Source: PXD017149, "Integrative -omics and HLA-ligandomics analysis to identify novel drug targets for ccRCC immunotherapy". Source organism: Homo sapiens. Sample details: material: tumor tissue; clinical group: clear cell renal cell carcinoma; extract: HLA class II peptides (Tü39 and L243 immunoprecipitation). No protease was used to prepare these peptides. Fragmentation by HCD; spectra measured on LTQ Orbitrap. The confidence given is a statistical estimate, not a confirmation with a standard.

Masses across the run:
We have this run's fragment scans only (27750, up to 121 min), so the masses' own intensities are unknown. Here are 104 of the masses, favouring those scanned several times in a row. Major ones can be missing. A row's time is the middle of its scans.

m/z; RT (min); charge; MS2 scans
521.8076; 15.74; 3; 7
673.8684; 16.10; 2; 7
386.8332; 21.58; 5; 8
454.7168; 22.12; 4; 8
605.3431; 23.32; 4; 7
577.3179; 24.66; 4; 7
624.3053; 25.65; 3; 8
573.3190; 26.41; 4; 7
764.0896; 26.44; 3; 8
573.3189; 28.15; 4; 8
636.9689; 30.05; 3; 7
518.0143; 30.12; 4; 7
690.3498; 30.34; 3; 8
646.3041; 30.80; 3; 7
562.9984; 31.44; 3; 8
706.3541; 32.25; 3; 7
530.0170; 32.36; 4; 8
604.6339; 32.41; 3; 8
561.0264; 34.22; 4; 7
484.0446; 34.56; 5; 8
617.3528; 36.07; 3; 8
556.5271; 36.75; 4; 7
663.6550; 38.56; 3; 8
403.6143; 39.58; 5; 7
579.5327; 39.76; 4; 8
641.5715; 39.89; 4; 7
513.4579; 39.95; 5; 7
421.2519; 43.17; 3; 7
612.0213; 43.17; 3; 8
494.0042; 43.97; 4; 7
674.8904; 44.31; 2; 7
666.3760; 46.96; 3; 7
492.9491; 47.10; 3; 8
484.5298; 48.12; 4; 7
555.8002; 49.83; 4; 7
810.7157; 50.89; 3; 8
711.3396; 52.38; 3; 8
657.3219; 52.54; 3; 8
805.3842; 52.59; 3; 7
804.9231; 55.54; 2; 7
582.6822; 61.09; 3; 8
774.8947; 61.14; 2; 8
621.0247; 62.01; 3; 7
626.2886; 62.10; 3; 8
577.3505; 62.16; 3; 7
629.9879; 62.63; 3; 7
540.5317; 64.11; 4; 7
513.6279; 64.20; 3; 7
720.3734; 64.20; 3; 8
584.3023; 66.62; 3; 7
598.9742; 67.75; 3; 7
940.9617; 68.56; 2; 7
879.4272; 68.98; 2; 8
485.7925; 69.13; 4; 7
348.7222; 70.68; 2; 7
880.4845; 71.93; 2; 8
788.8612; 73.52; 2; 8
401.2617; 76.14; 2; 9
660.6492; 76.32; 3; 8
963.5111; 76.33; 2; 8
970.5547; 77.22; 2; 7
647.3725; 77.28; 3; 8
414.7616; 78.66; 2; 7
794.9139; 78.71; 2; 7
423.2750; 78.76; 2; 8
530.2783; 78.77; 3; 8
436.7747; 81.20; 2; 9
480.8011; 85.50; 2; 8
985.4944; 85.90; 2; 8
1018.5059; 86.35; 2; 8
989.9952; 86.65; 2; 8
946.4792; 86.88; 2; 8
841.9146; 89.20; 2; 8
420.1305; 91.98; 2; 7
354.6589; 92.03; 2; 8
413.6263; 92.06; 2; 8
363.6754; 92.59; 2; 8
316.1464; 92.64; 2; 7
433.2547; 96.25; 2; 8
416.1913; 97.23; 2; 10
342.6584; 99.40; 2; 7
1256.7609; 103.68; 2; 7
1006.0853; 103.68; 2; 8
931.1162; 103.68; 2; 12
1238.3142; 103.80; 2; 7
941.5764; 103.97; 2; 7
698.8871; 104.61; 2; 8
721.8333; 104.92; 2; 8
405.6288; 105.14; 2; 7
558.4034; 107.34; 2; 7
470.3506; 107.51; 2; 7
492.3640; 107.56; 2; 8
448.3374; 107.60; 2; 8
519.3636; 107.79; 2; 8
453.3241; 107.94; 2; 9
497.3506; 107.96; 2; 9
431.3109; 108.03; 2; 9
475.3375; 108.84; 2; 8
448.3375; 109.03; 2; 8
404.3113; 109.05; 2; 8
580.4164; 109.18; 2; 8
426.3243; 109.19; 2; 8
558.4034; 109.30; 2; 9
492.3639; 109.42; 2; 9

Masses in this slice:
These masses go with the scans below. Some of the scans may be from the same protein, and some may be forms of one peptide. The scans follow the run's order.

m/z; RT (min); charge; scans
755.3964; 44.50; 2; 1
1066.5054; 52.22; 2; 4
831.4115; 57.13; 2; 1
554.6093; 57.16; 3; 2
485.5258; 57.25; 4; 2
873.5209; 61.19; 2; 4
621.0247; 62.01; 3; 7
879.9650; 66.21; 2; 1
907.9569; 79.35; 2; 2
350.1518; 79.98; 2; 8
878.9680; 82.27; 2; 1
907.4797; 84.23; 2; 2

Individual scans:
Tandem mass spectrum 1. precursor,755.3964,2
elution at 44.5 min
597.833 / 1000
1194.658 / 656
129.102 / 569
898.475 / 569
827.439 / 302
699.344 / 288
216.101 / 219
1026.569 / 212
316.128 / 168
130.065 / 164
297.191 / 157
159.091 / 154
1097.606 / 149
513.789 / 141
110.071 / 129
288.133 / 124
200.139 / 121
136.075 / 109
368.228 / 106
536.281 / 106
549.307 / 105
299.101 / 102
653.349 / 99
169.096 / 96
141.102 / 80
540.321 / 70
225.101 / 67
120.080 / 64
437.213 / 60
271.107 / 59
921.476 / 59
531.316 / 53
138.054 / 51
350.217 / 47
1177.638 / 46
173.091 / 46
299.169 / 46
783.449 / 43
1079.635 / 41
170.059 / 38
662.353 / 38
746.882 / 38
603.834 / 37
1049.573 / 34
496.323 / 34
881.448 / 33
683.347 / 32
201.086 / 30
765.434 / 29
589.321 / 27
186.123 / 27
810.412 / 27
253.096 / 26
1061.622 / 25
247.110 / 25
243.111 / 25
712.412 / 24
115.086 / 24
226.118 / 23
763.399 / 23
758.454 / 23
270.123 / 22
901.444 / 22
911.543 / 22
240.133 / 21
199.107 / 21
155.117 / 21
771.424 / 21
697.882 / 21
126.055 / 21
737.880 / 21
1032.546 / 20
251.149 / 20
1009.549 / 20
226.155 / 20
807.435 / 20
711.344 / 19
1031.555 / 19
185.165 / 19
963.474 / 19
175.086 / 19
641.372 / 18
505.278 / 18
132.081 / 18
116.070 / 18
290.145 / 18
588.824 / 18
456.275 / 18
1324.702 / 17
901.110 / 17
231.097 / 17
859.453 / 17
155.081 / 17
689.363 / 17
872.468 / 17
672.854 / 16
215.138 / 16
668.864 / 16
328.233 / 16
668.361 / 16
Peak annotations: y10 2+ at 597.833, y10 at 1194.658, y7 at 898.475, y6 at 827.439, y5 at 699.344, y8 at 1026.569, b2 at 316.128, internal-PAK at 297.191, immonium W at 159.091, y9 at 1097.606, y8 2+ at 513.789, a2 at 288.133, internal-AK at 200.139, immonium Y at 136.075, internal-PAKA at 368.228, y4 at 536.281, y9 2+ at 549.307, y11-H2O 2+ at 653.349, internal-PA at 169.096, internal-PA-CO at 141.102, immonium F at 120.080, y3 at 437.213, y10-NH3 at 1177.638, y11 2+ at 662.353, p-NH3 2+ at 746.882, internal-PAKAK at 496.323, y7-NH3 at 881.448, b6 at 683.347, y10-NH3 2+ at 589.321, y6-NH3 at 810.412, y8-NH3 at 1009.549, y8-NH3 2+ at 505.278, y2 at 290.145, y10-H2O 2+ at 588.824, internal-KAK at 328.233
Suggested sequence: WEPAKAKYVFRD, probability 0.99

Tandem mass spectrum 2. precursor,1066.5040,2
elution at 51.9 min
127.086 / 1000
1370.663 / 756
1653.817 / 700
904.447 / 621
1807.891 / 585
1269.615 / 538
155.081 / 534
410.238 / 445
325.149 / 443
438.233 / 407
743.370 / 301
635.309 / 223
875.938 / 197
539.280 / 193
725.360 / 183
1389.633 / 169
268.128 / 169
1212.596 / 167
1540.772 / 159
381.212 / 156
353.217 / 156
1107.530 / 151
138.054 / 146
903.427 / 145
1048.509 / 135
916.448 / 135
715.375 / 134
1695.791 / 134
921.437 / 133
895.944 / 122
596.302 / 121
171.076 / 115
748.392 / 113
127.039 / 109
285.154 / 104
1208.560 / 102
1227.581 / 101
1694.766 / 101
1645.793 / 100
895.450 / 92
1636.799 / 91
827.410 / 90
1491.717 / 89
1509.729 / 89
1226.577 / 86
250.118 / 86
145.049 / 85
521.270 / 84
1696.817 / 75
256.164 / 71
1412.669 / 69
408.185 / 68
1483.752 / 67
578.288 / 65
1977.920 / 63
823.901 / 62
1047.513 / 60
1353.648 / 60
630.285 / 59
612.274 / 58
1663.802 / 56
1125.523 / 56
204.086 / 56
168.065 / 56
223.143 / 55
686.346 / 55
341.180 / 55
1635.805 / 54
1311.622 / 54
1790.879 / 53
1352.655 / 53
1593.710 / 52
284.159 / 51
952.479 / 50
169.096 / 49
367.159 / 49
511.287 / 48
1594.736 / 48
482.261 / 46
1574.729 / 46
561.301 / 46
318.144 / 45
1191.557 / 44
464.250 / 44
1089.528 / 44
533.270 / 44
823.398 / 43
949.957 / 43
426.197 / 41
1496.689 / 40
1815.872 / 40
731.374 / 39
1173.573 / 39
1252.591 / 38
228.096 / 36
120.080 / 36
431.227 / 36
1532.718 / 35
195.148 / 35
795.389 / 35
Peak annotations: none
Suggested sequence: no reliable match

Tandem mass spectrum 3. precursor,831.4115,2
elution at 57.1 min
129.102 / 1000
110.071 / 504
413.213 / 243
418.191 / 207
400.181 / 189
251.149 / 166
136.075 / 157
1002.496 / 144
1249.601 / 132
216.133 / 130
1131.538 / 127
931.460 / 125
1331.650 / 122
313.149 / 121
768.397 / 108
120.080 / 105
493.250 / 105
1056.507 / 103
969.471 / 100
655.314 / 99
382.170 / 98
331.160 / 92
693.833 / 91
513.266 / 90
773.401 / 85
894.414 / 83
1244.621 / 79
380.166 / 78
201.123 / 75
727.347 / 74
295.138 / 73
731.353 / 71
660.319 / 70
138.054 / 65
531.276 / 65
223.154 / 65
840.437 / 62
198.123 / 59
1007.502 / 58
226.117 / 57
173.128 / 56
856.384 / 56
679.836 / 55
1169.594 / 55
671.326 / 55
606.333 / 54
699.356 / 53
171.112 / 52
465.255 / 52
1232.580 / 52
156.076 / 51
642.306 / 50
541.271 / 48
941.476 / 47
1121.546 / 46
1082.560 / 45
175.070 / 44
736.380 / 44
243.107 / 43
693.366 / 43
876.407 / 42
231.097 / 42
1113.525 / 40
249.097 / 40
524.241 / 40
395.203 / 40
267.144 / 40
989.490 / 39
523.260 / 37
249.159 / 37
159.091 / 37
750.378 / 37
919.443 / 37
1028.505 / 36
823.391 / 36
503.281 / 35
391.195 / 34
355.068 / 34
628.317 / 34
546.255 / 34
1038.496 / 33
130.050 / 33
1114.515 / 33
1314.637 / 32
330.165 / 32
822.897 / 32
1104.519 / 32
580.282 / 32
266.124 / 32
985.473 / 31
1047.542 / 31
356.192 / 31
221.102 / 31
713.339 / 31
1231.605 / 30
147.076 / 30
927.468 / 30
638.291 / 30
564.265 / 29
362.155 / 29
Peak annotations: immonium H at 110.071, y4 at 413.213, b4 at 418.191, b4-H2O at 400.181, internal-HL at 251.149, immonium Y at 136.075, y9 at 1002.496, b11 at 1249.601, internal-SK at 216.133, y10 at 1131.538, y8 at 931.460, y12 at 1331.650, b3-H2O at 313.149, y7 at 768.397, internal-LNQH at 493.250, y6 at 655.314, b3 at 331.160, b12 2+ at 693.833, b5-H2O at 513.266, b8 at 894.414, y11 at 1244.621, internal-NQH at 380.166, internal-SL at 201.123, b7 at 731.353, b6 at 660.319, b5 at 531.276, internal-HL-CO at 223.154, internal-SK-H2O at 198.123, b9 at 1007.502, internal-SL-CO at 173.128, b11-NH3 at 1232.580, b6-H2O at 642.306, y5 at 541.271, b10 at 1121.546, a2 at 175.070, internal-NQ at 243.107, b8-H2O at 876.407, y10-H2O at 1113.525, y5-NH3 at 524.241, y4-H2O at 395.203, b9-H2O at 989.490, y5-H2O at 523.260, b13 2+ at 750.378, a5 at 503.281, internal-YLN at 391.195, y10-NH3 at 1114.515, y12-NH3 at 1314.637, internal-SLE at 330.165, p-NH3 2+ at 822.897, b10-NH3 at 1104.519, internal-QH at 266.124, y9-NH3 at 985.473, internal-LNQ at 356.192, b7-H2O at 713.339, y6-NH3 at 638.291
Suggested sequence: DSKSLEAYLNQHLSG, probability 0.99

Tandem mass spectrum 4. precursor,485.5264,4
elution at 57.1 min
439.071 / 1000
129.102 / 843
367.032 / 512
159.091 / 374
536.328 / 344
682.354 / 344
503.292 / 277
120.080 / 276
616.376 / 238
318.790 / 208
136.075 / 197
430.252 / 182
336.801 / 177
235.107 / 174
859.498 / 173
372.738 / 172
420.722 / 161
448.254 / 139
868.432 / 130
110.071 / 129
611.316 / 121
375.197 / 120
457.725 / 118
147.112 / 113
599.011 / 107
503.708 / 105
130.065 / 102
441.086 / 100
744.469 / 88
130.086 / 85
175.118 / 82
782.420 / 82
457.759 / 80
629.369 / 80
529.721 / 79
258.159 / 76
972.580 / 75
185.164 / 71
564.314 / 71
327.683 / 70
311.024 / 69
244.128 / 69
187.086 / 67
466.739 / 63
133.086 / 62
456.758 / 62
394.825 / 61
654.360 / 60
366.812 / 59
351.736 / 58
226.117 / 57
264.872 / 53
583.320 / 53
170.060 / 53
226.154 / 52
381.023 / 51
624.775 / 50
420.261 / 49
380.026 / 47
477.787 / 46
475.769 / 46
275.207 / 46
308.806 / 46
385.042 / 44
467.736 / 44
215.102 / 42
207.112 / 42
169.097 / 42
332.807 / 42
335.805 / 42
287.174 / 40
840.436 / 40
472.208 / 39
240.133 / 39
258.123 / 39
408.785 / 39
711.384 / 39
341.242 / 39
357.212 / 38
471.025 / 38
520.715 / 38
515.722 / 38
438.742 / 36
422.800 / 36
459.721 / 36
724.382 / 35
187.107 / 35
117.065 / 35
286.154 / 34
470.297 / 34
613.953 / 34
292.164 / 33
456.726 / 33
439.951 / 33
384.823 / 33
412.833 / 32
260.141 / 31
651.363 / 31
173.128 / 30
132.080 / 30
Peak annotations: b9 2+ at 536.328, y5 at 682.354, b13 3+ at 503.292, immonium Y at 136.075, b7 2+ at 430.252, b7 at 859.498, y7 at 868.432, immonium H at 110.071, b11 2+ at 629.369, b8 at 972.580, b8-H2O 2+ at 477.787, b6-H2O 2+ at 357.212
Suggested sequence: VKVYIQQLVEGLHYLH, probability 0.15; alternatively KYRAKADRRRQRSTF, probability 0.15
Different peptides fit this precursor.

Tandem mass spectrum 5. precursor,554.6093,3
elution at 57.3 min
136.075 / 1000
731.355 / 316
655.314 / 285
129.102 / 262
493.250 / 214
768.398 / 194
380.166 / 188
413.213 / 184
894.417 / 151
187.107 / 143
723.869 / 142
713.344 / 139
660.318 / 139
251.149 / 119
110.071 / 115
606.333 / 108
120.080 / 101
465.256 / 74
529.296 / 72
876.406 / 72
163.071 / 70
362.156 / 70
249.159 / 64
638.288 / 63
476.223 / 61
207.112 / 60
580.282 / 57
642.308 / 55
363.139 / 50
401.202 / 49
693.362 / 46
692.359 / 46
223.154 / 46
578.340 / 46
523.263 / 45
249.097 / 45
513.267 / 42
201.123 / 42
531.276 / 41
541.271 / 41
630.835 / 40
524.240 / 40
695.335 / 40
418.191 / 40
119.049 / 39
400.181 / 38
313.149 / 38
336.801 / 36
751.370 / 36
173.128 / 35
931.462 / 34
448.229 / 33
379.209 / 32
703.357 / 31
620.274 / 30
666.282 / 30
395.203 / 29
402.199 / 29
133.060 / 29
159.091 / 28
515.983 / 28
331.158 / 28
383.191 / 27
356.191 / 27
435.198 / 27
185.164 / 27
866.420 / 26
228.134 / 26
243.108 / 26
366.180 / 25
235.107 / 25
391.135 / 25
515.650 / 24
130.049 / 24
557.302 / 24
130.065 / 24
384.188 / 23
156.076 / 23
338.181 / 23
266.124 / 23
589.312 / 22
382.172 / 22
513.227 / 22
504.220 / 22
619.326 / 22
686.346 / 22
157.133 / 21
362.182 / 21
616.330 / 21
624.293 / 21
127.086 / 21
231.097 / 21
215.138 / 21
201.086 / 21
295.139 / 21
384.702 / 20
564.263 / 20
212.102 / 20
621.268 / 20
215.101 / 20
The same neutral mass as scan 3, at another charge and at about the same time. Shared peaks include scan 3's b6, b7, b8, y4, y5, y6, y7 and y8.
Peak annotations: immonium Y at 136.075, b7 at 731.355, y6 at 655.314, internal-LNQH at 493.250, y7 at 768.398, internal-NQH at 380.166, y4 at 413.213, b8 at 894.417, b7-H2O at 713.344, b6 at 660.318, internal-HL at 251.149, immonium H at 110.071, b8-H2O at 876.406, y2 at 163.071, y6-NH3 at 638.288, y4 2+ at 207.112, b6-H2O at 642.308, internal-SLEA at 401.202, internal-HL-CO at 223.154, y5-H2O at 523.263, b5-H2O at 513.267, internal-SL at 201.123, b5 at 531.276, y5 at 541.271, y5-NH3 at 524.240, b4 at 418.191, b4-H2O at 400.181, b3-H2O at 313.149, y7-NH3 at 751.370, internal-SL-CO at 173.128, y8 at 931.462, internal-QHL at 379.209, a7 at 703.357, y4-H2O at 395.203, b3 at 331.158, internal-LNQ at 356.191, a8 at 866.420, internal-LN at 228.134, internal-NQ at 243.108, b7 2+ at 366.180, internal-AY at 235.107, internal-HLS at 338.181, internal-QH at 266.124, b4-NH3 2+ at 201.086, y7 2+ at 384.702
Suggested sequence: DSKSLEAYLNQHLSG, probability 0.99

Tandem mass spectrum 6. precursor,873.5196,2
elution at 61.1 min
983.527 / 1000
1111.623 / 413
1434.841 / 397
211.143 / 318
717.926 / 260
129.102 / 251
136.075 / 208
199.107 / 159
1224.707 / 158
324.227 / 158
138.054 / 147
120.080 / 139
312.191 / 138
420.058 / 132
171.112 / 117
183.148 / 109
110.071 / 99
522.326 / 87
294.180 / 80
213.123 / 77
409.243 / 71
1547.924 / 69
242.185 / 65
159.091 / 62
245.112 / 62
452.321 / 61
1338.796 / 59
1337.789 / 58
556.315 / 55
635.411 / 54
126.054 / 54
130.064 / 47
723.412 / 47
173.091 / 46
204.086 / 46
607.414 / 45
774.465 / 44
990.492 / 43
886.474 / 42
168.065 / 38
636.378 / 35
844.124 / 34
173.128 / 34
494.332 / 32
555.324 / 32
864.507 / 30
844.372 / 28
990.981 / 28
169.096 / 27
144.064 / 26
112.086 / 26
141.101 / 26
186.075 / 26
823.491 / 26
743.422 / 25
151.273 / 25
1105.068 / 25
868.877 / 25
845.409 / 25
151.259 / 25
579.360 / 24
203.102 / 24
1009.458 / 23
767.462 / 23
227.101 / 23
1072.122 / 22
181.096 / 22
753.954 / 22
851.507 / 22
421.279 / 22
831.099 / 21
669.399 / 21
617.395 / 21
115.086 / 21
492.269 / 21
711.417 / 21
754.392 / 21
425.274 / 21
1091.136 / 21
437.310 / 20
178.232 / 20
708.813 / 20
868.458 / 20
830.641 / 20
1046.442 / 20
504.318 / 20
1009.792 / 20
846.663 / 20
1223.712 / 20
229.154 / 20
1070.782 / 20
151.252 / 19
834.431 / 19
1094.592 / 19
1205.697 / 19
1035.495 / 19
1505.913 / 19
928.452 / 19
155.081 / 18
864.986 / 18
Peak annotations: y9 at 983.527, y10 at 1111.623, y13 at 1434.841, internal-PL at 211.143, y13 2+ at 717.926, immonium Y at 136.075, b2 at 199.107, y11 at 1224.707, internal-LPL at 324.227, b3 at 312.191, a2 at 171.112, internal-PL-CO at 183.148, b5 at 522.326, b3-H2O at 294.180, y2 at 213.123, b4 at 409.243, y14 at 1547.924, internal-IK at 242.185, internal-PLIK at 452.321, y12 13C at 1338.796, y12 at 1337.789, y10 2+ at 556.315, b6 at 635.411, y7 at 723.412, a6 at 607.414, y14 2+ at 774.465, y8 at 886.474, y6 at 636.378, a5 at 494.332, p-H2O 2+ at 864.507, immonium R-NH3 at 112.086, y5 at 579.360, b14 2+ at 767.462, b2-H2O at 181.096, internal-PLPL at 421.279, y12 2+ at 669.399, b6-H2O at 617.395, y9 2+ at 492.269, internal-LPLI at 437.310, y8-H2O at 868.458, b5-H2O at 504.318, y10-NH3 at 1094.592, internal-GP at 155.081
Suggested sequence: TPLPLIKPYSGPRLPP, probability 0.99

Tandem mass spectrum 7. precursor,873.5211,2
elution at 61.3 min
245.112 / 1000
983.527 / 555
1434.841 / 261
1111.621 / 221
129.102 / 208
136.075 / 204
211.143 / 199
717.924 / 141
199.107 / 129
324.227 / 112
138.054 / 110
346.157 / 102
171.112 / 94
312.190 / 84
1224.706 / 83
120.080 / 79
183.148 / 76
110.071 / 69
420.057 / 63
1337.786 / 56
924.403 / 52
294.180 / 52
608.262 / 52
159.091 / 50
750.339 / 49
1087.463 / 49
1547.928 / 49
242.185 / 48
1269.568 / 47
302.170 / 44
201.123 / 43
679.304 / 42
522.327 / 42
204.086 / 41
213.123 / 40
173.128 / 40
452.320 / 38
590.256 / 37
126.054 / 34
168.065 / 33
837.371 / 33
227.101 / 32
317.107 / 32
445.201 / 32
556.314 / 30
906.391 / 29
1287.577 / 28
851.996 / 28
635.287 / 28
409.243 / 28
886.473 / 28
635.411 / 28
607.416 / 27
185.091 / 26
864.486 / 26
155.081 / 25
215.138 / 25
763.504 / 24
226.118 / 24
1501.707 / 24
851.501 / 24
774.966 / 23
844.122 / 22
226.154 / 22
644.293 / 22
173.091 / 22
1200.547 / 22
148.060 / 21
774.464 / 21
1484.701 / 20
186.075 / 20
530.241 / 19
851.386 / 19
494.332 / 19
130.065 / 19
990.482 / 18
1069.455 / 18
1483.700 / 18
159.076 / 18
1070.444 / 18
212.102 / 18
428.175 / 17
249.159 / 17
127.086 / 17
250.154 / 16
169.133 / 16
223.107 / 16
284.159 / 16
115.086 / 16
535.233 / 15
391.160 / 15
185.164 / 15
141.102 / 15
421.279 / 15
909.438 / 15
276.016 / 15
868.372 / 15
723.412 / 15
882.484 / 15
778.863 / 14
The same precursor as scan 6 and at about the same time. Recurring here: that scan's y10, y10 2+, y11, y12, y13, y13 2+, y14 and y14 2+.
Peak annotations: y9 at 983.527, y13 at 1434.841, y10 at 1111.621, immonium Y at 136.075, y13 2+ at 717.924, b2 at 199.107, internal-LPL at 324.227, a2 at 171.112, b3 at 312.190, y11 at 1224.706, y12 at 1337.786, b3-H2O at 294.180, y14 at 1547.928, b5 at 522.327, y2 at 213.123, internal-PLIK at 452.320, y10 2+ at 556.314, b4 at 409.243, y8 at 886.473, b6 at 635.411, a6 at 607.416, b7 at 763.504, y14 2+ 13C at 774.966, y14 2+ at 774.464, a5 at 494.332, internal-PLPL at 421.279, y7 at 723.412
Suggested sequence: TPLPLIKPYSGPRLPP, probability 0.99

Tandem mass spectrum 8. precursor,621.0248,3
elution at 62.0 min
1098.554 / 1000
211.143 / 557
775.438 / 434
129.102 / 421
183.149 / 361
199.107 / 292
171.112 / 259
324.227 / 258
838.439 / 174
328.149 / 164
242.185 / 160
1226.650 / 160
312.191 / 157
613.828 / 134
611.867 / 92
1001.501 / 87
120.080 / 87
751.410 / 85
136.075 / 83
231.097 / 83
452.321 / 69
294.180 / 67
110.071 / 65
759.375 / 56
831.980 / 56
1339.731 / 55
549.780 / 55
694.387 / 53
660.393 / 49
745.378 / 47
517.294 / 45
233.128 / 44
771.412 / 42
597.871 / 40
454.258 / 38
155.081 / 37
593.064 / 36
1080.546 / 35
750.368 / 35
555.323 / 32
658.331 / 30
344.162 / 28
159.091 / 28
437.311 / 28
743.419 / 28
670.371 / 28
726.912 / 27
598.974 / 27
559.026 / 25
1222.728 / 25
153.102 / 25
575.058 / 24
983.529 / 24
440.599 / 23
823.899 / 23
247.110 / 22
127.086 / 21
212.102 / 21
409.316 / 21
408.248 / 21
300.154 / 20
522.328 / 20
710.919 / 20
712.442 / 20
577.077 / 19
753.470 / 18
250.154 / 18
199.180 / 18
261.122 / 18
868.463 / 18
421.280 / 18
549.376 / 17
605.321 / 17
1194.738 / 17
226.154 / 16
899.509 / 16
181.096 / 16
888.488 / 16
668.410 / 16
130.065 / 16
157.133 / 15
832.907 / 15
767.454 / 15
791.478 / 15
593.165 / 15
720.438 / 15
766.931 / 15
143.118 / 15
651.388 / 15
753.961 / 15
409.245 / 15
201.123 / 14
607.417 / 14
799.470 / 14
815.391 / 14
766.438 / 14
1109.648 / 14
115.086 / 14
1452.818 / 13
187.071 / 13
Against scan 7, this peptide measures about 115.02 Da heavier. The peaks in common include that scan's b2, b3, b4 and b5. Shifted by that mass: scan 7's y2 to 328.149 (y3 here), y7 to 838.439 (y8 here), y8 to 1001.501 (y9 here), y9 to 1098.554 (y10 here), y10 to 1226.650 (y11 here).
Peak annotations: y10 at 1098.554, internal-PL at 211.143, y14 2+ at 775.438, internal-PL-CO at 183.149, b2 at 199.107, a2 at 171.112, internal-LPL at 324.227, y8 at 838.439, y3 at 328.149, internal-IK at 242.185, y11 at 1226.650, b3 at 312.191, y11 2+ at 613.828, y9 at 1001.501, y7 at 751.410, immonium Y at 136.075, y2 at 231.097, internal-PLIK at 452.321, b3-H2O at 294.180, y15 2+ at 831.980, y12 at 1339.731, y10 2+ at 549.780, y6 at 694.387, y14 3+ at 517.294, internal-PY-CO at 233.128, internal-GP at 155.081, y10-H2O at 1080.546, internal-PYSGPR at 658.331, internal-LPLI at 437.311, y12 2+ at 670.371, y13 2+ at 726.912, internal-GP-CO at 127.086, b5 at 522.328, b13 2+ at 710.919, internal-PLIKPY at 712.442, internal-PY at 261.122, internal-PLPL at 421.280, internal-PLIKP at 549.376, y11-NH3 2+ at 605.321, internal-KP at 226.154, b2-H2O at 181.096, b14 2+ at 767.454, y14-NH3 2+ at 766.931, b4 at 409.245, y14-H2O 2+ at 766.438, y13 at 1452.818
Suggested sequence: TPLPLIKPYSGPRLPPD, probability 0.99

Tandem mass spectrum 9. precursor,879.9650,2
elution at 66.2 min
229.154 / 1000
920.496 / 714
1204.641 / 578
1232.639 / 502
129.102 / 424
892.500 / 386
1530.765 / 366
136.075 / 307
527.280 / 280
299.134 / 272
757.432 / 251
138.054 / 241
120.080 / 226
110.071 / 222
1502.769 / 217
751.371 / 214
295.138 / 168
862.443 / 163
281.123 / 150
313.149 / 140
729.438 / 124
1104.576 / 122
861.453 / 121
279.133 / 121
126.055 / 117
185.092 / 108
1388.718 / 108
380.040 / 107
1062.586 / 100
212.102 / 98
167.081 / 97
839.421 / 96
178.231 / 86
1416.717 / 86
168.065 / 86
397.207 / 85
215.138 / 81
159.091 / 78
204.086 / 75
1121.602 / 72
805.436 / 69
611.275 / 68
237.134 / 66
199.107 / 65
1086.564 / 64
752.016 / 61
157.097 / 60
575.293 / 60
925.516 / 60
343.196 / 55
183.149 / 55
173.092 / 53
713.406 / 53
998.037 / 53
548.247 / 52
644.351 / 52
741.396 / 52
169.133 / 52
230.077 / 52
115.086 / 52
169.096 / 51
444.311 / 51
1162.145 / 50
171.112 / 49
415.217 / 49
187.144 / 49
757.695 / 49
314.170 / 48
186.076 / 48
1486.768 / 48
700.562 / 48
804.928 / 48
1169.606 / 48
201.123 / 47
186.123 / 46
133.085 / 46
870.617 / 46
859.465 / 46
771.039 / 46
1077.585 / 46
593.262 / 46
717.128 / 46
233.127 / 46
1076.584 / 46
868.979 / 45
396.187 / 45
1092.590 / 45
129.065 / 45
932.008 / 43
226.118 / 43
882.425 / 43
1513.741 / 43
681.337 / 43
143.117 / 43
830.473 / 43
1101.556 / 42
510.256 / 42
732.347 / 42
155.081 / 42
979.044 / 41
Peak annotations: y2 at 229.154, b7 at 920.496, a10 at 1204.641, b10 at 1232.639, a7 at 892.500, b13 at 1530.765, immonium Y at 136.075, y5 at 527.280, internal-PSN at 299.134, b6 at 757.432, a13 at 1502.769, internal-PSQ-H2O at 295.138, internal-PSN-H2O at 281.123, internal-PSQ at 313.149, a6 at 729.438, b9 at 1104.576, a12 at 1388.718, y8 at 839.421, b12 at 1416.717, immonium W at 159.091, internal-PSQPSN at 611.275, b9-H2O at 1086.564, y3 at 343.196, b5 at 644.351, a9 13C at 1077.585, a9 at 1076.584, internal-PSNP at 396.187, b13-NH3 at 1513.741, y5-NH3 at 510.256
Suggested sequence: WRSLTLYPSQPSNPL, probability 0.99

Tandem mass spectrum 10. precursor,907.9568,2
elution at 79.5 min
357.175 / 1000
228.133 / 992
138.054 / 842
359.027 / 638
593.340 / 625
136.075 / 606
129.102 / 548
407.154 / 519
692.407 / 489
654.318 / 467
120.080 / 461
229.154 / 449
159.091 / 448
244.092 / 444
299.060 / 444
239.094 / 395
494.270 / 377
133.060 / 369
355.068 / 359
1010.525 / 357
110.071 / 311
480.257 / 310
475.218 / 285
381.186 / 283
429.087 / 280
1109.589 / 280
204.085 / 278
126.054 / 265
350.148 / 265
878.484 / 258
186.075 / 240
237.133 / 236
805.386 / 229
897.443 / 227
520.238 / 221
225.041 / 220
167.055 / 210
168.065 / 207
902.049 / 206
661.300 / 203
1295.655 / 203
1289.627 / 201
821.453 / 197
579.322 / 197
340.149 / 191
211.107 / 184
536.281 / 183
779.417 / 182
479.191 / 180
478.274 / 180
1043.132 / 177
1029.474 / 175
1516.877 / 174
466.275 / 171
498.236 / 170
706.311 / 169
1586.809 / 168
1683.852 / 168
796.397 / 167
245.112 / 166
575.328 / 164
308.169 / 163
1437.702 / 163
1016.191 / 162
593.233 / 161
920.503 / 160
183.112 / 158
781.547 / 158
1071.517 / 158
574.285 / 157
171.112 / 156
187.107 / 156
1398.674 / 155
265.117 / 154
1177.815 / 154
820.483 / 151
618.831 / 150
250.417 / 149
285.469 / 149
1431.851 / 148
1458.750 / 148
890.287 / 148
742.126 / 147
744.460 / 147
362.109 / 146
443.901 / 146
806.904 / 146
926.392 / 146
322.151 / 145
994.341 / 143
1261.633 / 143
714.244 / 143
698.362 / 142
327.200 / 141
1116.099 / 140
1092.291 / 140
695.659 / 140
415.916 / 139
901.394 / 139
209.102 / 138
Peak annotations: b3 at 357.175, b2 at 228.133, immonium Y at 136.075, internal-NEY at 407.154, y6 at 654.318, immonium W at 159.091, y1 at 133.060, y10 at 1010.525, immonium H at 110.071, internal-TAAH at 381.186, y11 at 1109.589, b6 at 805.386, y9 at 897.443, b4 at 520.238, y12 at 1295.655, b3-NH3 at 340.149, b2-NH3 at 211.107, internal-EYW at 479.191, b5 at 706.311, y8 at 796.397, internal-AHV at 308.169, internal-NEYW at 593.233, y13 at 1458.750
Suggested sequence: INEYWVLTAAHVVEGN, probability 0.90; alternatively INEYWVLTAAHVVGEN, probability 0.10
These differ by one swap of neighbours.

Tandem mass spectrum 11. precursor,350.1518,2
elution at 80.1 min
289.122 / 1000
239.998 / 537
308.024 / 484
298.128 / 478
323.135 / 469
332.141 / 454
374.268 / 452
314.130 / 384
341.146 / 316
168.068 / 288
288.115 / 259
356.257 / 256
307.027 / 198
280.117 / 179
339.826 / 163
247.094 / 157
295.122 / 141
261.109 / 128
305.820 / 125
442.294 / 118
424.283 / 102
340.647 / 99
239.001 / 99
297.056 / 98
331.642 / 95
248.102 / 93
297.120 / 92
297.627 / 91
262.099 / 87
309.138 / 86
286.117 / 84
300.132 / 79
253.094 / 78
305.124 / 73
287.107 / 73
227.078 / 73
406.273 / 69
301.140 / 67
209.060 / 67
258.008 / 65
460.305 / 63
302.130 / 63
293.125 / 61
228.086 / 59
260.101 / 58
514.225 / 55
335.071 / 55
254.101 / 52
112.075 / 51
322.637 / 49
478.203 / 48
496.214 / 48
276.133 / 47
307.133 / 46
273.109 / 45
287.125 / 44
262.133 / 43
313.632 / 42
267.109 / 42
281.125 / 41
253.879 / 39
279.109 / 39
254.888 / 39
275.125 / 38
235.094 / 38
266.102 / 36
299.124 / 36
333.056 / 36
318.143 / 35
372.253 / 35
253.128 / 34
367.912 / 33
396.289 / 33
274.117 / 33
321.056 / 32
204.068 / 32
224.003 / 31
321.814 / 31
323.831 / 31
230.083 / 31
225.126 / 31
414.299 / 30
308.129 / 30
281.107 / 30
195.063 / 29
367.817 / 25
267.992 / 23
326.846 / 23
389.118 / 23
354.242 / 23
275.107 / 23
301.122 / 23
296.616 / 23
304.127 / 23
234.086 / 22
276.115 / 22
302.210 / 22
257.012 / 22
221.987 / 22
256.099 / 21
Peak annotations: none
Suggested sequence: not identified

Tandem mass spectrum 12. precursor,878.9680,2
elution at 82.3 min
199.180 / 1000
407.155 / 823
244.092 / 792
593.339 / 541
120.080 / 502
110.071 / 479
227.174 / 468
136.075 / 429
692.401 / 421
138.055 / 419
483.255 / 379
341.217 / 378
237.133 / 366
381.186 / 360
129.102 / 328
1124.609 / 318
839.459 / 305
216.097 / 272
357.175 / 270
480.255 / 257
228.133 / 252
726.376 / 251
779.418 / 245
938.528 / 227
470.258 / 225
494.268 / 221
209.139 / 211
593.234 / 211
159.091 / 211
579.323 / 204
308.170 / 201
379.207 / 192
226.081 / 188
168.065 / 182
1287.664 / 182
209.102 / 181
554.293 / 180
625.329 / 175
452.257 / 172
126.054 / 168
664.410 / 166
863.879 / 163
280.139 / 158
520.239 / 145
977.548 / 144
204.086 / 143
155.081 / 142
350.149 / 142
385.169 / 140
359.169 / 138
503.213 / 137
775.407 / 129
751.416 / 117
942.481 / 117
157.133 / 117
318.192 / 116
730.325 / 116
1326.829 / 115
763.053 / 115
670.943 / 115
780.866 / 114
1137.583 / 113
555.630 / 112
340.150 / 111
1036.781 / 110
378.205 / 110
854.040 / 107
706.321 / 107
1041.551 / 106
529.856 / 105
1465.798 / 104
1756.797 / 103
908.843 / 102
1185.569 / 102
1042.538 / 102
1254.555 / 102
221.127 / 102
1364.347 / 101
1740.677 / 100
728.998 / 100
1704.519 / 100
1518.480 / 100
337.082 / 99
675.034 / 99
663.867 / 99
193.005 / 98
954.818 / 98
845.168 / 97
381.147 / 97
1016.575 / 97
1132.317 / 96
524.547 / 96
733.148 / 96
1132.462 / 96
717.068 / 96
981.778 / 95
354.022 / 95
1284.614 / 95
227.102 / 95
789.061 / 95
Peak annotations: a2 at 199.180, internal-NEY at 407.155, immonium H at 110.071, b2 at 227.174, immonium Y at 136.075, y4 at 483.255, b3 at 341.217, internal-TAAH at 381.186, y10 at 1124.609, y8 at 839.459, internal-INE at 357.175, y7 at 726.376, y9 at 938.528, b4 at 470.258, internal-NEYW at 593.234, immonium W at 159.091, internal-AHV at 308.170, internal-AAHV at 379.207, y11 at 1287.664, y5 at 554.293, y6 at 625.329, internal-AAH at 280.139, internal-INEY at 520.239
Suggested sequence: LINEYWVLTAAHVVE, probability 0.99

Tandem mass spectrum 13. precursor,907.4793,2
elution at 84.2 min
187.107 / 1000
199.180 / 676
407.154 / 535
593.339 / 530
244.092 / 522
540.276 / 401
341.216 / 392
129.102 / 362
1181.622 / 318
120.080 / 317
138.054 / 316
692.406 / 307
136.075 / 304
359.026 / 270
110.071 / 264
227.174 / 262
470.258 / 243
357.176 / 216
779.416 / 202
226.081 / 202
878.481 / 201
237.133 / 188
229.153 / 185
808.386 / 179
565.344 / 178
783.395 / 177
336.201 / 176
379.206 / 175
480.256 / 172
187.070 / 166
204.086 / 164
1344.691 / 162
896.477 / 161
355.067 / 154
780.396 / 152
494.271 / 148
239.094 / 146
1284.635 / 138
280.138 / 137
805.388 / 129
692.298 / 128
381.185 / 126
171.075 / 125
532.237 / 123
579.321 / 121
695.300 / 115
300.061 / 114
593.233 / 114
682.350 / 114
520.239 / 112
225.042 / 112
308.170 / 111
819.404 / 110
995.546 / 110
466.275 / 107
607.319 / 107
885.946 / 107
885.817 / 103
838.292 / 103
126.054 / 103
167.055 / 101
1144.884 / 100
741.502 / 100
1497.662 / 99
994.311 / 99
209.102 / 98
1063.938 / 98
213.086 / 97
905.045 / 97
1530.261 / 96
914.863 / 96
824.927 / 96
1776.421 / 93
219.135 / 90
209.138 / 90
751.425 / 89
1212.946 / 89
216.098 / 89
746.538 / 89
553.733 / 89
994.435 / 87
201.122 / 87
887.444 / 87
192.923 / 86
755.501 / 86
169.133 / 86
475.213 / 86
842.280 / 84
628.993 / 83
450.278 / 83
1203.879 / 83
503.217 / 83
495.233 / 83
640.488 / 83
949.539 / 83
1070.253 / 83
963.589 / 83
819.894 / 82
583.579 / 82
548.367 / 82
Compared with scan 12, the neutral mass is about 57.02 Da heavier. Shared peaks include that scan's b2, b3 and b4. Shifted by that mass: scan 12's y4 to 540.276 (y5 here), y6 to 682.350 (y7 here), y7 to 783.395 (y8 here), y8 to 896.477 (y9 here), y9 to 995.546 (y10 here).
Peak annotations: a2 at 199.180, internal-NEY at 407.154, y5 at 540.276, b3 at 341.216, y11 at 1181.622, immonium Y at 136.075, immonium H at 110.071, b2 at 227.174, b4 at 470.258, internal-INE at 357.176, y9-H2O at 878.481, y8 at 783.395, internal-HVV at 336.201, internal-AAHV at 379.206, y2-H2O at 187.070, y12 at 1344.691, y9 at 896.477, internal-AAH at 280.138, internal-TAAH at 381.185, internal-NEYW at 593.233, y7 at 682.350, internal-INEY at 520.239, internal-AHV at 308.170, b6 at 819.404, y10 at 995.546
Suggested sequence: LINEYWVLTAAHVVEG, probability 0.99

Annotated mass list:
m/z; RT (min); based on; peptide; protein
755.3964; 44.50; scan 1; WEPAKAKYVFRD; C1S
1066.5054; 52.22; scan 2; no label; -
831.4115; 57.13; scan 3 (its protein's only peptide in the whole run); DSKSLEAYLNQHLSG; ACAD11 (rests on one peptide)
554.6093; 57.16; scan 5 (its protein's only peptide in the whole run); DSKSLEAYLNQHLSG; ACAD11 (rests on one peptide)
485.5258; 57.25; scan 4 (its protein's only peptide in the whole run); VKVYIQQLVEGLHYLH (only a guess); OBSCN, if the peptide is right (rests on one peptide)
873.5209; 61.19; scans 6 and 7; TPLPLIKPYSGPRLPP; TAF9
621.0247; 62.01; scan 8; TPLPLIKPYSGPRLPPD; TAF9
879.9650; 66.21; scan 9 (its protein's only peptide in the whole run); WRSLTLYPSQPSNPL; SIGLEC7 (rests on one peptide)
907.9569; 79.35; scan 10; INEYWVLTAAHVVEGN; C1S
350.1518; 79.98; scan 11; no label; -
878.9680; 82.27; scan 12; LINEYWVLTAAHVVE; C1S
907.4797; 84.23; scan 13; LINEYWVLTAAHVVEG; C1S

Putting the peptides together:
- Scans 1, 10, 12 and 13: 4 peptides of Complement C1s subcomponent (C1S, P09871). These scans cover residues 304-315 and 464-480 of its 688 residues.
- Scans 6, 7 and 8: 2 peptides of Transcription initiation factor TFIID subunit 9 (TAF9, Q16594). These scans cover residues 102-118 of its 264 residues.